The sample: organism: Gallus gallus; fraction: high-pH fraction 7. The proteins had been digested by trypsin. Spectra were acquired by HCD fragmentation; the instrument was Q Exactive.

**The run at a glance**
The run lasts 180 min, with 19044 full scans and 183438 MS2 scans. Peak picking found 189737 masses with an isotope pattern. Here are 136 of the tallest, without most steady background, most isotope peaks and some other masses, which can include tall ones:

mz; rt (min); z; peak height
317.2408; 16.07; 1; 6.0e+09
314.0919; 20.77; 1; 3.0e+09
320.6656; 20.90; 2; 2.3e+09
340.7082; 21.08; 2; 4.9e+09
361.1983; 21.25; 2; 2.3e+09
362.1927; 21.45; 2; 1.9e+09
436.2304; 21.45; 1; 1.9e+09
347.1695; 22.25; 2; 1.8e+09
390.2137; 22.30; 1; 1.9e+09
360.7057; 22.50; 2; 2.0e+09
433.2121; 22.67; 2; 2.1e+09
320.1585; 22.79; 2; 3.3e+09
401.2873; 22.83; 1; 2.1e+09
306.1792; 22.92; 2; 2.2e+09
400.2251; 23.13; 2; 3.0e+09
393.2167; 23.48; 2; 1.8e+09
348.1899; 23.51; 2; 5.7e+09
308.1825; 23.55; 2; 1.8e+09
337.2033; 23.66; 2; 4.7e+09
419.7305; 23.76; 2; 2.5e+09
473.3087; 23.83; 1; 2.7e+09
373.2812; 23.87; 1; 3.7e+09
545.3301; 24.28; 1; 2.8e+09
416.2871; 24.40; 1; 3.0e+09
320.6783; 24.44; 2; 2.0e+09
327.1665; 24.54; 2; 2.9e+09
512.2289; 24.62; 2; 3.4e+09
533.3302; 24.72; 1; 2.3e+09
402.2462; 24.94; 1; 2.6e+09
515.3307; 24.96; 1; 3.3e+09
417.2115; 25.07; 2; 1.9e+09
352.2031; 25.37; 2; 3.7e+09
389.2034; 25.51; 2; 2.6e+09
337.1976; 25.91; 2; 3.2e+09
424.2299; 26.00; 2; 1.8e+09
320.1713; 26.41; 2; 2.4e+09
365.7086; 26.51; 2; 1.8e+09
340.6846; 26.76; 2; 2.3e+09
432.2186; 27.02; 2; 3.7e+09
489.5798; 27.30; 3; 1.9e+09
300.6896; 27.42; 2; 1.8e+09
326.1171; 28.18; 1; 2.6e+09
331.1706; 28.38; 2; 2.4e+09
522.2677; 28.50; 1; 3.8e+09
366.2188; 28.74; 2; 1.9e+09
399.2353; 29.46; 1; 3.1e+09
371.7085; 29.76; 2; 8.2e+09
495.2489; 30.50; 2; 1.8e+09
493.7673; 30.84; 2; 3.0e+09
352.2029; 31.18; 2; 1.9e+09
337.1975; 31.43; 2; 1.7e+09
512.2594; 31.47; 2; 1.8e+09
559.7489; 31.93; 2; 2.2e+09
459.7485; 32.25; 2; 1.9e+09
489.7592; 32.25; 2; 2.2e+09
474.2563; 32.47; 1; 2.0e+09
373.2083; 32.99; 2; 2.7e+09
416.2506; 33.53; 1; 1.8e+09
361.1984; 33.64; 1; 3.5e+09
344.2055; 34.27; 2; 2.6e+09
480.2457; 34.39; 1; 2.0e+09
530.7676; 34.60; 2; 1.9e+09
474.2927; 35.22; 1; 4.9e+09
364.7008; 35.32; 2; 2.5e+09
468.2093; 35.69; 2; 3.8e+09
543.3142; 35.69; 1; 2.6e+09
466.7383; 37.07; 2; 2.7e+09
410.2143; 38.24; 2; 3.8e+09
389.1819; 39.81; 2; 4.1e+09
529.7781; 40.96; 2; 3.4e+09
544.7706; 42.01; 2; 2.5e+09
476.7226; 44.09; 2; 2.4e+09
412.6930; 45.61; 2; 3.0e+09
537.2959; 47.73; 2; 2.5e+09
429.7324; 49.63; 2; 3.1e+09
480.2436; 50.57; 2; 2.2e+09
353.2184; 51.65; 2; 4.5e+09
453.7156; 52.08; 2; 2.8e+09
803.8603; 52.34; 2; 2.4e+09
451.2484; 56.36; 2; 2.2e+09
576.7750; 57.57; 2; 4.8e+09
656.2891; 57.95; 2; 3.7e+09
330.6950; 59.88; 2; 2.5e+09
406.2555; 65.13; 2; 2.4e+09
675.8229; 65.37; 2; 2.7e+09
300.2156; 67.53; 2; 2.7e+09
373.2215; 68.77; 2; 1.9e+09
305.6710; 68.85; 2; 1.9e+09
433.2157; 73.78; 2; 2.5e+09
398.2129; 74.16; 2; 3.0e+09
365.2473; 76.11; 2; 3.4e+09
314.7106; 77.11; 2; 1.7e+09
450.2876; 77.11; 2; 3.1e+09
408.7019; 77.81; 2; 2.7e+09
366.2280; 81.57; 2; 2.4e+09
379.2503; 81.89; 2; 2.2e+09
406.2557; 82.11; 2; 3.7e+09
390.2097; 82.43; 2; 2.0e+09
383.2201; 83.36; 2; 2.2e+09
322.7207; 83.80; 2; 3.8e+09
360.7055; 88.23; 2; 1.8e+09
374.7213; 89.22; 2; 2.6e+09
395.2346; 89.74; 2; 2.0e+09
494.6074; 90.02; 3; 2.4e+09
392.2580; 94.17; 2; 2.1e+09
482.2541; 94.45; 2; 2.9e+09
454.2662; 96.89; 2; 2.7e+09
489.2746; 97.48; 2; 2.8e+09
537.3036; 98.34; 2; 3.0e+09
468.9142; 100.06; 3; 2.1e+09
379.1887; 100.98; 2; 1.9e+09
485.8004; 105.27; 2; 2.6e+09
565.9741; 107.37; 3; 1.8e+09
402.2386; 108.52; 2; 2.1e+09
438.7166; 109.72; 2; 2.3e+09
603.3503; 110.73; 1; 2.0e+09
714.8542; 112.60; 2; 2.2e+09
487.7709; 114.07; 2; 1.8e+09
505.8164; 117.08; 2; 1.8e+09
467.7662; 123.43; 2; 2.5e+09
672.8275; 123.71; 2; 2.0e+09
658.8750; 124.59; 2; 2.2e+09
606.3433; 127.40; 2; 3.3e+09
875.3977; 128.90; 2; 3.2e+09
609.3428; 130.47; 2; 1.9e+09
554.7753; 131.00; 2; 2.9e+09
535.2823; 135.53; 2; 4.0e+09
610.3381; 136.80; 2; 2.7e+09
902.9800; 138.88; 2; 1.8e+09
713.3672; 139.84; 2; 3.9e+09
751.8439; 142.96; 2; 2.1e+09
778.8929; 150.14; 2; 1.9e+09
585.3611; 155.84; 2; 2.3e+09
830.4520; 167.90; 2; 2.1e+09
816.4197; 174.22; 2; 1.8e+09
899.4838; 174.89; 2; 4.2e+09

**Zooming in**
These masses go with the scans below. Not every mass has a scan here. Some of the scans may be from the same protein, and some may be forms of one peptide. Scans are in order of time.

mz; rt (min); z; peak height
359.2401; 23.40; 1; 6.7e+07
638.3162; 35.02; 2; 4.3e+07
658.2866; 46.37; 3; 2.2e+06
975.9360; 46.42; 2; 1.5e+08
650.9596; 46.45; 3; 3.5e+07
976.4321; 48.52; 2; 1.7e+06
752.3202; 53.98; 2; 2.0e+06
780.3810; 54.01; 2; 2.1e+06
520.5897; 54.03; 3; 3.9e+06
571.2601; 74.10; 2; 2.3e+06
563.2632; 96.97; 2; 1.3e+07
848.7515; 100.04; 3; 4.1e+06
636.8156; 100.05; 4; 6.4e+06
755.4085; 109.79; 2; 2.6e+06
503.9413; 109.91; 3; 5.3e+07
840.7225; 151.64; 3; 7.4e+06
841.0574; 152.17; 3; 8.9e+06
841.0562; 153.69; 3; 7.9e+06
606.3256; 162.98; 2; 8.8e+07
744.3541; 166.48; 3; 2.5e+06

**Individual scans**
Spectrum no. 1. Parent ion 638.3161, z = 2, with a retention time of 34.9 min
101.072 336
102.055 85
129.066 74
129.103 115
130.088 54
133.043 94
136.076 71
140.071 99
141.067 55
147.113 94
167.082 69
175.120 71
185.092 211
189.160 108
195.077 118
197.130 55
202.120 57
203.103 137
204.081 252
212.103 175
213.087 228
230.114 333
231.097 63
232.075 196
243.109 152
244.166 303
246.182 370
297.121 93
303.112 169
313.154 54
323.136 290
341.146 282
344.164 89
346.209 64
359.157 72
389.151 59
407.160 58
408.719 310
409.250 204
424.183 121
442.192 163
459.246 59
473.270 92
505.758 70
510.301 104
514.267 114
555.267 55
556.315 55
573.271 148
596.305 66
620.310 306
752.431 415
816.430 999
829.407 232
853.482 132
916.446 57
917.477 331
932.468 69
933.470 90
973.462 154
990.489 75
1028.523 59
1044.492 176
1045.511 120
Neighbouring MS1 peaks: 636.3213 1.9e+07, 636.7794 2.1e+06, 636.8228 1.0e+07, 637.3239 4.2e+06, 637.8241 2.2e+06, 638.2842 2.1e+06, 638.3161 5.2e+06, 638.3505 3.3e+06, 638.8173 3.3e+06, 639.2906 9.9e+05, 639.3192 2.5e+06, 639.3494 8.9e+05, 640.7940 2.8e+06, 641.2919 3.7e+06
Ranking:
- ETQTPVM(ox)TQPK (0.99)
Identified fragments:
m/z 101.072: imm. Q
m/z 102.055: a1
m/z 129.103: y1-H2O
m/z 130.088: y1-NH3
m/z 147.113: y1
m/z 203.103: a2
m/z 213.087: b2-H2O
m/z 231.097: b2
m/z 244.166: y2
m/z 341.146: b3-H2O
m/z 344.164: internal PVM(ox)
m/z 359.157: b3
m/z 408.719: y7++
m/z 442.192: b4-H2O
m/z 459.246: y8++
m/z 473.270: y4
m/z 514.267: y9-H2O++
m/z 573.271: internal PVM(ox)TQ
m/z 620.310: y5
m/z 752.431: y7-CH4SO
m/z 816.430: y7
m/z 853.482: y8-CH4SO
m/z 917.477: y8

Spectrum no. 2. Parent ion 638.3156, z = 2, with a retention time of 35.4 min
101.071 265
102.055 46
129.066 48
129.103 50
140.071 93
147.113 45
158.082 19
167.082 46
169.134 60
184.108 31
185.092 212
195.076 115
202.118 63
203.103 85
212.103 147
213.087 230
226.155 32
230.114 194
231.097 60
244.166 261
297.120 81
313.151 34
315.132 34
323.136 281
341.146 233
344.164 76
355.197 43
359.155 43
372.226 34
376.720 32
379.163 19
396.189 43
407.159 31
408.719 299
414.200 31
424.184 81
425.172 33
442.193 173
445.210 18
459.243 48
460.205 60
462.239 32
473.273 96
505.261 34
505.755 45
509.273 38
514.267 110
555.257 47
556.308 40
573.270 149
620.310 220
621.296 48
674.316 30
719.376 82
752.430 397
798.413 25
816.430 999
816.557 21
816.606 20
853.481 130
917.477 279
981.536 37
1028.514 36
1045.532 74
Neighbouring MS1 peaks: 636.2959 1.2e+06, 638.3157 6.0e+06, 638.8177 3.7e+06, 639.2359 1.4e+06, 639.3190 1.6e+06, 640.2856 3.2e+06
Same precursor as scan 1. The peaks in common include that scan's y1, y2, y4, y5, y7, y7++, y8 and y8++.
Ranking:
- ETQTPVM(ox)TQPK (0.99)
Identified fragments:
m/z 101.071: imm. Q
m/z 102.055: a1
m/z 129.103: y1-H2O
m/z 147.113: y1
m/z 202.118: internal TQ-CO
m/z 203.103: a2
m/z 212.103: internal TQ-H2O
m/z 213.087: b2-H2O
m/z 226.155: y2-H2O
m/z 230.114: internal TQ
m/z 231.097: b2
m/z 244.166: y2
m/z 341.146: b3-H2O
m/z 344.164: internal PVM(ox)
m/z 355.197: y3-NH3
m/z 359.155: b3
m/z 372.226: y3
m/z 376.720: y7-CH4SO++
m/z 408.719: y7++
m/z 442.193: b4-H2O
m/z 445.210: internal TPVM(ox)
m/z 459.243: y8++
m/z 460.205: b4
m/z 473.273: y4
m/z 514.267: y9-H2O++
m/z 556.308: y5-CH4SO
m/z 573.270: internal PVM(ox)TQ
m/z 620.310: y5
m/z 719.376: y6
m/z 752.430: y7-CH4SO
m/z 798.413: y7-H2O
m/z 816.430: y7
m/z 853.481: y8-CH4SO
m/z 917.477: y8
m/z 981.536: y9-CH4SO
m/z 1028.514: y9-NH3
m/z 1045.532: y9

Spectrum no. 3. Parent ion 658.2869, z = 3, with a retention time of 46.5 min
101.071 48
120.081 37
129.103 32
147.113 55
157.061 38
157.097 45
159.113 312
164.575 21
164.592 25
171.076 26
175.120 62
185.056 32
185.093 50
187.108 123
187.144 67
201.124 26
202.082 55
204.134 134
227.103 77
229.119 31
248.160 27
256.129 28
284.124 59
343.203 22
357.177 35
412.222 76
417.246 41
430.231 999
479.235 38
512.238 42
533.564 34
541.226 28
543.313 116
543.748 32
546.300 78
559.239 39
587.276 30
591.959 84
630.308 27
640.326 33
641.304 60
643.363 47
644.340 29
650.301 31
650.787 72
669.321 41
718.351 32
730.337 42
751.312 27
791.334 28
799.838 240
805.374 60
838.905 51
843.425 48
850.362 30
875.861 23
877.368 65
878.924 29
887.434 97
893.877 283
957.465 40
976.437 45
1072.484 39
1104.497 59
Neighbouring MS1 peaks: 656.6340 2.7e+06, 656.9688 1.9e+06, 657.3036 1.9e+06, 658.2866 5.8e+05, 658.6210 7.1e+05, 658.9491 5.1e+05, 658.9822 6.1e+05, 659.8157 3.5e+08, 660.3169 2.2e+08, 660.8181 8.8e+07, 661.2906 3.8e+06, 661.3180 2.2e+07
Ranking:
- SVSTPSEAGSQDSGDGAVGSR and a sodium ion in place of a proton (+21.982 Da), position not fixed by the fragments (0.40)
Identified fragments:
m/z 101.071: imm. Q
m/z 159.113: a2
m/z 175.120: y1
m/z 187.108: b2
m/z 256.129: b3-H2O
m/z 357.177: b4-H2O
m/z 546.300: y6
m/z 718.351: y8
m/z 751.312: y16++
m/z 799.838: y17++
m/z 805.374: y9
m/z 850.362: y18++
m/z 893.877: y19++

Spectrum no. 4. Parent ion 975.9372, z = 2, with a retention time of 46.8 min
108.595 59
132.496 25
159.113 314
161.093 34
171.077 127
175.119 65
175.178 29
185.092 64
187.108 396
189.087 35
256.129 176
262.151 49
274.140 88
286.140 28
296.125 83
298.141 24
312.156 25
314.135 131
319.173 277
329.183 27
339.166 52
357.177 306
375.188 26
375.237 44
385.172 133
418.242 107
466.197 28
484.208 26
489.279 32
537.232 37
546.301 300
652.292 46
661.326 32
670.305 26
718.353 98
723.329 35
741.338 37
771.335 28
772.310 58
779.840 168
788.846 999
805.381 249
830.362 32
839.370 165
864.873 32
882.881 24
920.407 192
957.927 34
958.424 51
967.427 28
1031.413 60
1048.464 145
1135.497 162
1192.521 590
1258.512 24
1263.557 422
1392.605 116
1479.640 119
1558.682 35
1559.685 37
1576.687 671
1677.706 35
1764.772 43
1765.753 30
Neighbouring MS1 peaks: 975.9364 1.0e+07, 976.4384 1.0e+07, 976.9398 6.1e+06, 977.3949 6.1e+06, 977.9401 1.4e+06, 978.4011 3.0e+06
Ranking:
- SVSTPSEAGSQDSGDGAVGSR (0.99)
Identified fragments:
m/z 159.113: a2
m/z 161.093: internal ST-CO
m/z 171.077: internal ST-H2O
m/z 175.119: y1
m/z 185.092: internal PS
m/z 187.108: b2
m/z 189.087: internal ST
m/z 256.129: b3-H2O
m/z 262.151: y2
m/z 274.140: b3
m/z 286.140: internal STP
m/z 296.125: internal PSE-H2O
m/z 314.135: internal PSE
m/z 319.173: y3
m/z 357.177: b4-H2O
m/z 375.188: b4
m/z 385.172: internal PSEA
m/z 418.242: y4
m/z 489.279: y5
m/z 546.301: y6
m/z 661.326: y7
m/z 670.305: b7-H2O
m/z 718.353: y8
m/z 741.338: b8-H2O
m/z 779.840: y17-H2O++
m/z 788.846: y17++
m/z 805.381: y9
m/z 830.362: y18-H2O++
m/z 839.370: y18++
m/z 882.881: y19++
m/z 920.407: y10
m/z 967.427: parent-NH3++
m/z 1048.464: y11
m/z 1135.497: y12
m/z 1192.521: y13
m/z 1263.557: y14
m/z 1392.605: y15
m/z 1479.640: y16
m/z 1558.682: y17-H2O
m/z 1559.685: y17-H2O M+1
m/z 1576.687: y17
m/z 1764.772: y19

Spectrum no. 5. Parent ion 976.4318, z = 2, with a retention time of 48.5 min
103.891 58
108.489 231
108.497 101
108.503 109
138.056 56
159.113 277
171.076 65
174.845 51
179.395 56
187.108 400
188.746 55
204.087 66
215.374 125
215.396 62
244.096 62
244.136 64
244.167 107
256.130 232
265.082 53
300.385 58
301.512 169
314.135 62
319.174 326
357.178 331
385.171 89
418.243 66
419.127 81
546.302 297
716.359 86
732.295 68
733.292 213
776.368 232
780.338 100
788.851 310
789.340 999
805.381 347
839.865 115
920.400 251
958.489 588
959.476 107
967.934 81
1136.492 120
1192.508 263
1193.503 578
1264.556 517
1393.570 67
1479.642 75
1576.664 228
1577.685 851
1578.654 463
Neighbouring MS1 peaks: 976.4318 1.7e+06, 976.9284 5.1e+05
Relative to scan 4, the neutral mass is about 0.99 Da heavier. The peaks in common include scan 4's b2, y3, y4, y6, y9 and y10. Moved by the same mass: that scan's y12 to 1136.492, y13 to 1193.503, y14 to 1264.556, y15 to 1393.570, y17 to 1577.685.
Ranking:
- SVSTPSEAGSQ(deam)DSGDGAVGSR (0.98)
Identified fragments:
m/z 159.113: a2
m/z 187.108: b2
m/z 244.096: internal DGA
m/z 244.136: y2-H2O
m/z 256.130: b3-H2O
m/z 314.135: internal PSE
m/z 319.174: y3
m/z 357.178: b4-H2O
m/z 385.171: internal PSEA
m/z 418.243: y4
m/z 546.302: y6
m/z 732.295: y16-NH3++
m/z 780.338: y17-H2O++
m/z 789.340: y17++
m/z 805.381: y9
m/z 839.865: y18++
m/z 920.400: y10
m/z 1136.492: y12
m/z 1193.503: y13
m/z 1264.556: y14
m/z 1393.570: y15
m/z 1577.685: y17

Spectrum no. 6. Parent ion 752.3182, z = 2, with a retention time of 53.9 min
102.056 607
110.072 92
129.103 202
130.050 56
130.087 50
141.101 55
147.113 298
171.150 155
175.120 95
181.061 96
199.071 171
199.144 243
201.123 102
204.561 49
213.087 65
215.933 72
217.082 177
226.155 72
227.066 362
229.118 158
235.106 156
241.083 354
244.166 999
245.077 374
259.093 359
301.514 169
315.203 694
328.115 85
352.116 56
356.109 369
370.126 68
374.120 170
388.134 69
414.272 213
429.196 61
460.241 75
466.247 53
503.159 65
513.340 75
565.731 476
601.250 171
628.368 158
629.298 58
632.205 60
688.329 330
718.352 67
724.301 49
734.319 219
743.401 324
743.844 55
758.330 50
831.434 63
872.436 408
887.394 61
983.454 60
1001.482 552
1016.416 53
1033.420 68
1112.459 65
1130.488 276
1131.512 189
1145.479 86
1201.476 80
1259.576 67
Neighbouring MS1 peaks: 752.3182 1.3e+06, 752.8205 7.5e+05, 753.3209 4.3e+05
Ranking:
- EDEEEEDDVVAPK (0.99)
Identified fragments:
m/z 102.056: a1
m/z 129.103: y1-H2O
m/z 130.087: y1-NH3
m/z 147.113: y1
m/z 171.150: internal VV-CO
m/z 199.144: internal VV
m/z 217.082: a2
m/z 226.155: y2-H2O
m/z 227.066: b2-H2O
m/z 241.083: internal EE-H2O
m/z 244.166: y2
m/z 245.077: b2
m/z 259.093: internal EE
m/z 315.203: y3
m/z 356.109: b3-H2O
m/z 370.126: internal EEE-H2O
m/z 374.120: b3
m/z 388.134: internal EEE
m/z 414.272: y4
m/z 429.196: internal DDVV
m/z 503.159: b4
m/z 513.340: y5
m/z 628.368: y6
m/z 632.205: b5
m/z 743.401: y7
m/z 872.436: y8
m/z 1001.482: y9
m/z 1259.576: y11

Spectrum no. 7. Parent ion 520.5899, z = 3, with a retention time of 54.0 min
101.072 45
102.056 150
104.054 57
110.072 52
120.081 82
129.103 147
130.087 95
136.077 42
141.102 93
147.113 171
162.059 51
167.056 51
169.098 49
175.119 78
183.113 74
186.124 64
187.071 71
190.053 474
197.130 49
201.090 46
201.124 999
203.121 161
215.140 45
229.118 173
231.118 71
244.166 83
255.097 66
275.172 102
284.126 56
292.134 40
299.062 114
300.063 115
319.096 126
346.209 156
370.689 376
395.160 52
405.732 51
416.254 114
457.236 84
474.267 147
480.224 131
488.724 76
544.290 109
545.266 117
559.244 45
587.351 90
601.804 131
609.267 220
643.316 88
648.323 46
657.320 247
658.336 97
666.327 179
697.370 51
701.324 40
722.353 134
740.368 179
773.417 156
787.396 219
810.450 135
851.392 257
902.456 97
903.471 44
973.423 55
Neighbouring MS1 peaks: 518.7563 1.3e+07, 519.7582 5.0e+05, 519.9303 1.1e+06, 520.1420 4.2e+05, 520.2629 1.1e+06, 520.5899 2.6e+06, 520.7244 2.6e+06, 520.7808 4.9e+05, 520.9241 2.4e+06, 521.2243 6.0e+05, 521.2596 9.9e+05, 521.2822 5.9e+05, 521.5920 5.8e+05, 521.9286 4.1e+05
Ranking:
- DLEDK(cam)EGEIQAGAK (0.85)
Identified fragments:
m/z 101.072: imm. Q
m/z 102.056: imm. E
m/z 129.103: y1-H2O
m/z 130.087: y1-NH3
m/z 147.113: y1
m/z 201.124: a2
m/z 229.118: b2
m/z 275.172: y3
m/z 346.209: y4
m/z 457.236: y5-NH3
m/z 474.267: y5
m/z 544.290: y10++
m/z 587.351: y6
m/z 601.804: y11++
m/z 657.320: y12-H2O++
m/z 666.327: y12++
m/z 773.417: y8
m/z 902.456: y9

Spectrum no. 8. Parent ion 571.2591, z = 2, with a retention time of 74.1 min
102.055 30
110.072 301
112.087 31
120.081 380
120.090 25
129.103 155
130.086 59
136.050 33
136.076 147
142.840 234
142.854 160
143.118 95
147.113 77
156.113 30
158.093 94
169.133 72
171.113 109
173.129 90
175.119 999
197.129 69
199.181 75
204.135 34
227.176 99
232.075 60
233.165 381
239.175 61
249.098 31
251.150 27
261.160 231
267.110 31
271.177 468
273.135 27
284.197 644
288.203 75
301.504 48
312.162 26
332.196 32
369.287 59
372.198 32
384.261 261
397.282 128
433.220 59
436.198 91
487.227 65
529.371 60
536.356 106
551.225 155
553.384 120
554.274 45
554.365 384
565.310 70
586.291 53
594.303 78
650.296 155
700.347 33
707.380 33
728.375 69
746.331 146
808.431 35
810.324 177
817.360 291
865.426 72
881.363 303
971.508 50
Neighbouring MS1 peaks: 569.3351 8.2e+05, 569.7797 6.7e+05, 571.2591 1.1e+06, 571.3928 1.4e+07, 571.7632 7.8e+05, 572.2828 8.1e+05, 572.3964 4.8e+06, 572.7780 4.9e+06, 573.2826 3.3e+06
Ranking:
- LFAC(cam)VDGM(ox)GR (0.99)
Identified fragments:
m/z 112.087: imm. R-NH3
m/z 120.081: imm. F
m/z 158.093: y1-NH3
m/z 175.119: y1
m/z 233.165: a2
m/z 261.160: b2
m/z 267.110: y5-H2O++
m/z 332.196: b3
m/z 372.198: y4-CH4SO
m/z 436.198: y4
m/z 487.227: y5-CH4SO
m/z 551.225: y5
m/z 586.291: y6-CH4SO
m/z 650.296: y6
m/z 746.331: y7-CH4SO
m/z 810.324: y7
m/z 817.360: y8-CH4SO
m/z 881.363: y8

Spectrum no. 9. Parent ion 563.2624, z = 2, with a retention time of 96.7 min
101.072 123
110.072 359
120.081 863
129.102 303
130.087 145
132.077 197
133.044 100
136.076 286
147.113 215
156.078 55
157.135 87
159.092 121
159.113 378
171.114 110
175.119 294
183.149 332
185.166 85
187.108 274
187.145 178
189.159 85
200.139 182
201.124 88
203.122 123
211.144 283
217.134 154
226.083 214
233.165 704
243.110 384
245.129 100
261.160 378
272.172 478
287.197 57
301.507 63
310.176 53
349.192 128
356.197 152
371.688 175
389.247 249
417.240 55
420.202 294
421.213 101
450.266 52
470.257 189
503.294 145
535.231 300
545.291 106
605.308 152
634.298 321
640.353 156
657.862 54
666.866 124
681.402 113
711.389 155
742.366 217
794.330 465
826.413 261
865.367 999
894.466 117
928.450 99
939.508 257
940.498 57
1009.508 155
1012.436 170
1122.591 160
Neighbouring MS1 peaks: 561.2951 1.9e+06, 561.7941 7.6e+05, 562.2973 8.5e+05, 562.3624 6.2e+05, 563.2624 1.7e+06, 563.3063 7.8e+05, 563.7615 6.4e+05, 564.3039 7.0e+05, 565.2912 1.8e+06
Compared with scan 8, the neutral mass is about 15.99 Da lighter. The peaks in common include that scan's b2 and y1. Shifted by that mass: scan 8's y4 to 420.202, y5 to 535.231, y6 to 634.298, y7 to 794.330, y8 to 865.367.
Ranking:
- LFAC(cam)VDGMGR (0.99)
Identified fragments:
m/z 120.081: imm. F
m/z 133.044: imm. C(cam)
m/z 175.119: y1
m/z 233.165: a2
m/z 261.160: b2
m/z 420.202: y4
m/z 535.231: y5
m/z 634.298: y6
m/z 794.330: y7
m/z 865.367: y8
m/z 1012.436: y9

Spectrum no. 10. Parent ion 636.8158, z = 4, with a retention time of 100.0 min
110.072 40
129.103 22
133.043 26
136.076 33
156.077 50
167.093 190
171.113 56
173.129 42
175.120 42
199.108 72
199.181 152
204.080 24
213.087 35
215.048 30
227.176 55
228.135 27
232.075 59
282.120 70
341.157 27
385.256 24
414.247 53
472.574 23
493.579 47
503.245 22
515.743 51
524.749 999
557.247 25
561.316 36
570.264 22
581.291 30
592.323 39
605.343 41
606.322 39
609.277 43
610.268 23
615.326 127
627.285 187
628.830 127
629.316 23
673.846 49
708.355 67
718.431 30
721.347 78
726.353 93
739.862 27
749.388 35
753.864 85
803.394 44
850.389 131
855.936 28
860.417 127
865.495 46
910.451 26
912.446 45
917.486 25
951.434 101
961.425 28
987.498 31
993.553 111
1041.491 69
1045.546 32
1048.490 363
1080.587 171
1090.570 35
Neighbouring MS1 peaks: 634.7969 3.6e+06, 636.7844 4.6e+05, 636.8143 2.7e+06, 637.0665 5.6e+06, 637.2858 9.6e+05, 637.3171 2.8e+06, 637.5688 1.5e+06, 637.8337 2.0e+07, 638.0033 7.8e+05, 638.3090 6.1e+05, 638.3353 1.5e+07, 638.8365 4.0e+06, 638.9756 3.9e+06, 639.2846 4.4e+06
Ranking:
- TPLSAAAHTHPVYC(cam)VNVVGTQNAH (0.99)
Identified fragments:
m/z 110.072: imm. H
m/z 133.043: imm. C(cam)
m/z 136.076: imm. Y
m/z 156.077: y1
m/z 171.113: a2
m/z 199.108: b2
m/z 341.157: y3
m/z 570.264: y5
m/z 592.323: b12++
m/z 609.277: y6-H2O
m/z 627.285: y6
m/z 673.846: b13++
m/z 726.353: y7
m/z 749.388: b8
m/z 753.864: b14++
m/z 803.394: b15++
m/z 860.417: b16++
m/z 987.498: b10

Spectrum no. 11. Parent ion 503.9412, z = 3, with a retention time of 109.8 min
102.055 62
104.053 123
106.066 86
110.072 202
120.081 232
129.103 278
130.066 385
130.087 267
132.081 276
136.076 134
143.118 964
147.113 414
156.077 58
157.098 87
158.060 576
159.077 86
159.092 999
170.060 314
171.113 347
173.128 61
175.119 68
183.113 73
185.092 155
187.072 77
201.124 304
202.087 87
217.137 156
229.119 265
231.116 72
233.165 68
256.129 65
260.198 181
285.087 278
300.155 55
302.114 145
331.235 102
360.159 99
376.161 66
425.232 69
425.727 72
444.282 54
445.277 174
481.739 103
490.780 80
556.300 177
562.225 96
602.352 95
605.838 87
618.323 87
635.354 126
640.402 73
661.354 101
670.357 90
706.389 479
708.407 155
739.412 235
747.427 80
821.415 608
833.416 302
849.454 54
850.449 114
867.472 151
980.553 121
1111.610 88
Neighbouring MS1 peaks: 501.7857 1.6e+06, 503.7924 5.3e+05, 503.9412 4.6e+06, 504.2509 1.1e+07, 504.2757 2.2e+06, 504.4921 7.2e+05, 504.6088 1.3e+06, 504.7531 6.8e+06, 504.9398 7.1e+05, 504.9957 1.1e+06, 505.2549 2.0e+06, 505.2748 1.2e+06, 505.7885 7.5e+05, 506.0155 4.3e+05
Ranking:
- AVEVMIQHVENLK (0.99)
Identified fragments:
m/z 102.055: imm. E
m/z 104.053: imm. M
m/z 110.072: imm. H
m/z 129.103: y1-H2O
m/z 130.087: y1-NH3
m/z 143.118: a2
m/z 147.113: y1
m/z 171.113: b2
m/z 260.198: y2
m/z 300.155: b3
m/z 360.159: internal EVM
m/z 425.232: y7-H2O++
m/z 425.727: y7-NH3++
m/z 490.780: y8++
m/z 556.300: y9++
m/z 602.352: y5
m/z 605.838: y10++
m/z 661.354: y11-H2O++
m/z 670.357: y11++
m/z 739.412: y6
m/z 849.454: y7-H2O
m/z 850.449: y7-NH3
m/z 867.472: y7
m/z 980.553: y8

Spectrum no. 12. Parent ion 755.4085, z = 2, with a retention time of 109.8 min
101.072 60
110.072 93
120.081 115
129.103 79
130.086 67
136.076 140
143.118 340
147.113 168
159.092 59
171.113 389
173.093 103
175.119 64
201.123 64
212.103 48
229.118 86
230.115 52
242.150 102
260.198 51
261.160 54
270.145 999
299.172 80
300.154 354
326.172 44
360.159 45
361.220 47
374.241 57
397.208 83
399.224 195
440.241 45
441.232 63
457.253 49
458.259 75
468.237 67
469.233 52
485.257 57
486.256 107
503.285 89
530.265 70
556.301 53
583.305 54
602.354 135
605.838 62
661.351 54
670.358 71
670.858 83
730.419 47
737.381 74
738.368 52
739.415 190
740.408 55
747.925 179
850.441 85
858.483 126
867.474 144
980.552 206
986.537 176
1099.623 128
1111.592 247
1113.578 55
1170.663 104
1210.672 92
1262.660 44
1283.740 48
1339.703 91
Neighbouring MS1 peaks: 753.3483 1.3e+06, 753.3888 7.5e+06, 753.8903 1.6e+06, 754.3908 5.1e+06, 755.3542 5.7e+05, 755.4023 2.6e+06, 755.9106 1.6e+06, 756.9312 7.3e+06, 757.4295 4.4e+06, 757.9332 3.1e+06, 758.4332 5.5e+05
Same neutral mass as scan 11, at another charge and at about the same time. Recurring here: that scan's y2, y5, y6, y7, y8, y9++, y10++ and y11++.
Ranking:
- AVEVMIQHVENLK (0.99)
Identified fragments:
m/z 101.072: imm. Q
m/z 110.072: imm. H
m/z 129.103: y1-H2O
m/z 130.086: y1-NH3
m/z 143.118: a2
m/z 147.113: y1
m/z 171.113: b2
m/z 201.123: internal VE-CO
m/z 229.118: internal VE
m/z 242.150: internal IQ
m/z 260.198: y2
m/z 300.154: b3
m/z 360.159: internal EVM
m/z 374.241: y3
m/z 399.224: b4
m/z 486.256: y4-NH3
m/z 503.285: y4
m/z 530.265: b5
m/z 556.301: y9++
m/z 602.354: y5
m/z 605.838: y10++
m/z 661.351: y11-H2O++
m/z 670.358: y11++
m/z 670.858: y11++ M+1
m/z 739.415: y6
m/z 850.441: y7-NH3
m/z 867.474: y7
m/z 980.552: y8
m/z 1111.592: y9
m/z 1210.672: y10
m/z 1339.703: y11

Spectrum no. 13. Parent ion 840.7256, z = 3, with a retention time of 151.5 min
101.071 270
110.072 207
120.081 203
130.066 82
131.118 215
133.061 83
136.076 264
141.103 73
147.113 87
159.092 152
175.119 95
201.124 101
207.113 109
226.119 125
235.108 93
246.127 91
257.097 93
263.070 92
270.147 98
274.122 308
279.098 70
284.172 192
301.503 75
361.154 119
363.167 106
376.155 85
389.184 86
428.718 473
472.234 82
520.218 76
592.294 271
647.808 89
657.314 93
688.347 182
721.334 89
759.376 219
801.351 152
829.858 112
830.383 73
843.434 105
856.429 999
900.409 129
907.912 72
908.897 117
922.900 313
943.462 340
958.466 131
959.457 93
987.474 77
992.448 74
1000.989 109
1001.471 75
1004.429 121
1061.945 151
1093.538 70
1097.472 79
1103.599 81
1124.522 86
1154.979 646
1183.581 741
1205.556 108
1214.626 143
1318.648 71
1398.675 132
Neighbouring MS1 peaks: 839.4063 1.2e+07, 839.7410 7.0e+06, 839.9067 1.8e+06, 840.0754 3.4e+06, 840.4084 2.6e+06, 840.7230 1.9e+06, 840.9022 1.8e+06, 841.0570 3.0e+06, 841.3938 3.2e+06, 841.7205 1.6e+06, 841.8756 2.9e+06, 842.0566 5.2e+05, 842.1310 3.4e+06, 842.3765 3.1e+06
Ranking:
- IC(cam)SWSLDM(ox)LSQPQDSMELVHK (0.90)
Identified fragments:
m/z 101.071: imm. Q
m/z 110.072: imm. H
m/z 147.113: y1
m/z 159.092: imm. W
m/z 246.127: a2
m/z 274.122: b2
m/z 284.172: y2
m/z 361.154: b3
m/z 376.155: internal LDM(ox)
m/z 592.294: y10++
m/z 647.808: y11-NH3++
m/z 843.434: y7
m/z 958.466: y8
m/z 987.474: y17++
m/z 1183.581: y10
m/z 1398.675: y12

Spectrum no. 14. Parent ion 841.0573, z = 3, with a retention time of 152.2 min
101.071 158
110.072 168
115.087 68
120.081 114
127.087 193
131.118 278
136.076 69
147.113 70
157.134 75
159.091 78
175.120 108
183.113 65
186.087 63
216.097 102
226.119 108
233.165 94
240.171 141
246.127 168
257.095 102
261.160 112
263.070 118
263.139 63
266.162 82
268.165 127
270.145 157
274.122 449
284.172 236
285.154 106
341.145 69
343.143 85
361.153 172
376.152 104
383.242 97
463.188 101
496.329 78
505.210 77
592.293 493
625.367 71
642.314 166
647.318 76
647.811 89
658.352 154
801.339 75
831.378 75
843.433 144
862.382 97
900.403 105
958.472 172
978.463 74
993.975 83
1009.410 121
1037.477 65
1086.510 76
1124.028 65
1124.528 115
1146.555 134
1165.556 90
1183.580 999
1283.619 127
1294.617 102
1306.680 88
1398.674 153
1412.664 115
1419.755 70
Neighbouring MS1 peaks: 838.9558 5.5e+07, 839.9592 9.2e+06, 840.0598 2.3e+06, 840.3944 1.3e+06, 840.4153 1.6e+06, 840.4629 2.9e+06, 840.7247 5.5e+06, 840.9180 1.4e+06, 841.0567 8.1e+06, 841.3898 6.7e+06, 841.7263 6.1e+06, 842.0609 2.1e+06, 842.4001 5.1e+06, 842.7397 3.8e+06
Ranking:
- IC(cam)SWSLDM(ox)LSQPQDSMELVHK as its M+1 isotope (0.99)
Identified fragments:
m/z 101.071: imm. Q
m/z 110.072: imm. H
m/z 147.113: y1
m/z 159.091: imm. W
m/z 216.097: internal SQ
m/z 226.119: internal QP
m/z 246.127: a2
m/z 263.070: internal DM(ox)
m/z 266.162: y2-H2O
m/z 274.122: b2
m/z 284.172: y2
m/z 341.145: internal PQD
m/z 343.143: b3-H2O
m/z 361.153: b3
m/z 376.152: internal LDM(ox)
m/z 383.242: y3
m/z 463.188: internal SLDM(ox)
m/z 496.329: y4
m/z 592.293: y10++
m/z 625.367: y5
m/z 647.318: y11-H2O++
m/z 647.811: y11-NH3++
m/z 843.433: y7
m/z 862.382: b7
m/z 958.472: y8
m/z 978.463: y17-H2O++
m/z 1009.410: b8
m/z 1086.510: y9
m/z 1124.028: y19++
m/z 1124.528: y19++ M+1
m/z 1165.556: y10-H2O
m/z 1183.580: y10
m/z 1294.617: y11-NH3
m/z 1398.674: y12

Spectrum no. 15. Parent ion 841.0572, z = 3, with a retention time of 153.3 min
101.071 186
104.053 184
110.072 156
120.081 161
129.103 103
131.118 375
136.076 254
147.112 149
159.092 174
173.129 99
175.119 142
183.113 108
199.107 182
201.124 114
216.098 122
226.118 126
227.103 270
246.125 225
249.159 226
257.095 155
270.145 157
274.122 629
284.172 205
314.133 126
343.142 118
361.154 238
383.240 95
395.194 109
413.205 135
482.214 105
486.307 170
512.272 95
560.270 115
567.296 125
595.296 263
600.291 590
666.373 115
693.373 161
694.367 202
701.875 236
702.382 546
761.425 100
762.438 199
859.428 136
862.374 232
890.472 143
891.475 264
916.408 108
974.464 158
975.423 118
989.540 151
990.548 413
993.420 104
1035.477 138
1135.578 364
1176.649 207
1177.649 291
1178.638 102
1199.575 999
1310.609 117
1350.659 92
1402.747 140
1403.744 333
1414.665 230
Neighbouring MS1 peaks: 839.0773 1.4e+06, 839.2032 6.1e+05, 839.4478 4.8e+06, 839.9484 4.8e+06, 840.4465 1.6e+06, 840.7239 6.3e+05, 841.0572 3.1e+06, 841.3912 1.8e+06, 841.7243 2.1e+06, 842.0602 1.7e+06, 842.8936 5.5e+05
Ranking:
- IC(cam)SWSLDMLSQPQDSM(ox)ELVHK as its M+1 isotope (0.99)
Identified fragments:
m/z 101.071: imm. Q
m/z 104.053: imm. M
m/z 110.072: imm. H
m/z 129.103: y1-H2O
m/z 147.112: y1
m/z 159.092: imm. W
m/z 246.125: a2
m/z 274.122: b2
m/z 284.172: y2
m/z 343.142: b3-H2O
m/z 361.154: b3
m/z 383.240: y3
m/z 600.291: y10++
m/z 859.428: y7
m/z 862.374: b7
m/z 974.464: y8
m/z 993.420: b8
m/z 1135.578: y10-CH4SO
m/z 1199.575: y10
m/z 1310.609: y11-NH3
m/z 1350.659: y12-CH4SO
m/z 1414.665: y12

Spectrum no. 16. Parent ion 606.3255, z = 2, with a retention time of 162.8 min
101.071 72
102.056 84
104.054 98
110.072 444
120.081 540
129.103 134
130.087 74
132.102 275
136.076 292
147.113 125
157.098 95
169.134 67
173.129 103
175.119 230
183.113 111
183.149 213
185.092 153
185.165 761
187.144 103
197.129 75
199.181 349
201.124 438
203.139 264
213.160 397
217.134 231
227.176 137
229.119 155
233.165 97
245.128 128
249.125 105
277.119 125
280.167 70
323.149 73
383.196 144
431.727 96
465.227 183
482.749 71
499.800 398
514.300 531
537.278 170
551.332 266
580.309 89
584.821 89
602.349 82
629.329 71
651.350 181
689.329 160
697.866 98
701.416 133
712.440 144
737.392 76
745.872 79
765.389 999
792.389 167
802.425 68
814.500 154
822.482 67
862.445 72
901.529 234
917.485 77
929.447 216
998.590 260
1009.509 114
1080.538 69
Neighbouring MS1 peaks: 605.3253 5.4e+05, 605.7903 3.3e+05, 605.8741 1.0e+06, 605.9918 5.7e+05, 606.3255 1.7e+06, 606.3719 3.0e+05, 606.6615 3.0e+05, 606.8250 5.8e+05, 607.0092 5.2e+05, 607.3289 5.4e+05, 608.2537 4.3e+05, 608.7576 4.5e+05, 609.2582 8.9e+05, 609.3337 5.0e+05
Ranking:
- DITIHANPFAL (0.99)
Identified fragments:
m/z 110.072: imm. H
m/z 120.081: imm. F
m/z 132.102: y1
m/z 201.124: a2
m/z 203.139: y2
m/z 229.119: b2
m/z 323.149: internal HAN
m/z 383.196: b7++
m/z 431.727: b8++
m/z 580.309: b5
m/z 651.350: b6
m/z 737.392: a7
m/z 765.389: b7
m/z 862.445: b8
m/z 1009.509: b9
m/z 1080.538: b10
Looks chimeric with: VLLIYDGIHYDPLER/3 at m/z 605.99, with y1 175.119, b2 213.160, y4 514.300, y5 629.329, y6 792.389, y7 929.447

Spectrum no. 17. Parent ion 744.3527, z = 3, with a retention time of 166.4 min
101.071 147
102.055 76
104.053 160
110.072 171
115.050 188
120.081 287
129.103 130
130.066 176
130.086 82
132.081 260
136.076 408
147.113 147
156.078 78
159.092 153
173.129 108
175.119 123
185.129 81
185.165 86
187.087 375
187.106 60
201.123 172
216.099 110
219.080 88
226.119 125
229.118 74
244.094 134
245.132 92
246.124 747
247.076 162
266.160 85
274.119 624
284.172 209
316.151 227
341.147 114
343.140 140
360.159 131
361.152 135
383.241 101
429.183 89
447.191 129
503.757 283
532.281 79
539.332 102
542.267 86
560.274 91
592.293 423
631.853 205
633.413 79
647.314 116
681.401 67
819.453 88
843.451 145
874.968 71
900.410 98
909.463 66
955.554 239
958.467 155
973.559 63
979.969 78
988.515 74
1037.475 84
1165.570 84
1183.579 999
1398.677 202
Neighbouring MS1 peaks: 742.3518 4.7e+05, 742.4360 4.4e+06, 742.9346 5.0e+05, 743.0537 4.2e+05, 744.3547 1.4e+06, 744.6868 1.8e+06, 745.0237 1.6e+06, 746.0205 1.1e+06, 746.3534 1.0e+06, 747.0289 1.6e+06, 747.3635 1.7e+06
Against scan 13, this peptide measures about 289.12 Da lighter. Shared peaks include scan 13's y1, y2, y8, y10, y10++ and y12.
Ranking:
- SWSLDMLSQPQDSMELVHK (0.99)
Identified fragments:
m/z 101.071: imm. Q
m/z 102.055: imm. E
m/z 104.053: imm. M
m/z 110.072: imm. H
m/z 129.103: y1-H2O
m/z 130.086: y1-NH3
m/z 147.113: y1
m/z 159.092: imm. W
m/z 173.129: internal SL-CO
m/z 201.123: internal SL
m/z 216.099: internal SQ
m/z 219.080: internal SM
m/z 226.119: internal QP
m/z 229.118: internal LD
m/z 244.094: internal QD
m/z 245.132: internal ML
m/z 246.124: a2
m/z 247.076: internal DM
m/z 266.160: y2-H2O
m/z 274.119: b2
m/z 284.172: y2
m/z 316.151: internal SLD
m/z 341.147: internal PQD
m/z 343.140: b3-H2O
m/z 360.159: internal LDM
m/z 361.152: b3
m/z 383.241: y3
m/z 447.191: internal SLDM
m/z 592.293: y10++
m/z 647.314: y11-H2O++
m/z 958.467: y8
m/z 1165.570: y10-H2O
m/z 1183.579: y10
m/z 1398.677: y12

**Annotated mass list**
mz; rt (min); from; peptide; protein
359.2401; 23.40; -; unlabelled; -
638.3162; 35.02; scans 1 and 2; ETQTPVM(ox)TQPK; DYNC1I2
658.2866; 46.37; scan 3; SVSTPSEAGSQDSGDGAVGSR plus a sodium ion in place of a proton (+21.982 Da), site not determined (only a guess); DYNC1I2, if the peptide is right
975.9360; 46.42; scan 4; SVSTPSEAGSQDSGDGAVGSR; DYNC1I2
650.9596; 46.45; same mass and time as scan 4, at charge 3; SVSTPSEAGSQDSGDGAVGSR; DYNC1I2
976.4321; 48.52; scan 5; SVSTPSEAGSQ(deam)DSGDGAVGSR; DYNC1I2
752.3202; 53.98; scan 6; EDEEEEDDVVAPK; DYNC1I2
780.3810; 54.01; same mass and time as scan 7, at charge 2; DLEDK(cam)EGEIQAGAK; DYNC1I2
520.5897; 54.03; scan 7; DLEDK(cam)EGEIQAGAK; DYNC1I2
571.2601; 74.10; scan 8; LFAC(cam)VDGM(ox)GR; DYNC1I2 (or a close relative)
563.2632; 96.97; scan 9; LFAC(cam)VDGMGR; DYNC1I2 (or a close relative)
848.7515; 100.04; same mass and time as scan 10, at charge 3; TPLSAAAHTHPVYC(cam)VNVVGTQNAH; DYNC1I2 (or a close relative)
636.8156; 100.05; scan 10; TPLSAAAHTHPVYC(cam)VNVVGTQNAH; DYNC1I2 (or a close relative)
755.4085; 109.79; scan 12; AVEVMIQHVENLK; IRAG2
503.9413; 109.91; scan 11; AVEVMIQHVENLK; IRAG2
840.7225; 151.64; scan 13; IC(cam)SWSLDM(ox)LSQPQDSMELVHK; DYNC1I2
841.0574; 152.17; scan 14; IC(cam)SWSLDM(ox)LSQPQDSMELVHK as its M+1 isotope; DYNC1I2
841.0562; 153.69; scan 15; IC(cam)SWSLDMLSQPQDSM(ox)ELVHK as its M+1 isotope; DYNC1I2
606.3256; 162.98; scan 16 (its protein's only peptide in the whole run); DITIHANPFAL; PPIL3 (rests on one peptide)
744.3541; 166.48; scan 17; SWSLDMLSQPQDSMELVHK; DYNC1I2

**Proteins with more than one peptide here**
- Scans 1, 2, 4, 5, 6, 7, 8, 9, 10, 13, 14, 15 and 17: 8 peptides of Cytoplasmic dynein 1 intermediate chain 2 (DYNC1I2, A0A8V0ZRT5). These scans cover residues 103-123, 170-193, 260-273, 382-405, 416-436 and 548-557 of its 647 residues. 2 of the peptides could also come from a close relative. Scan 3 may belong here too.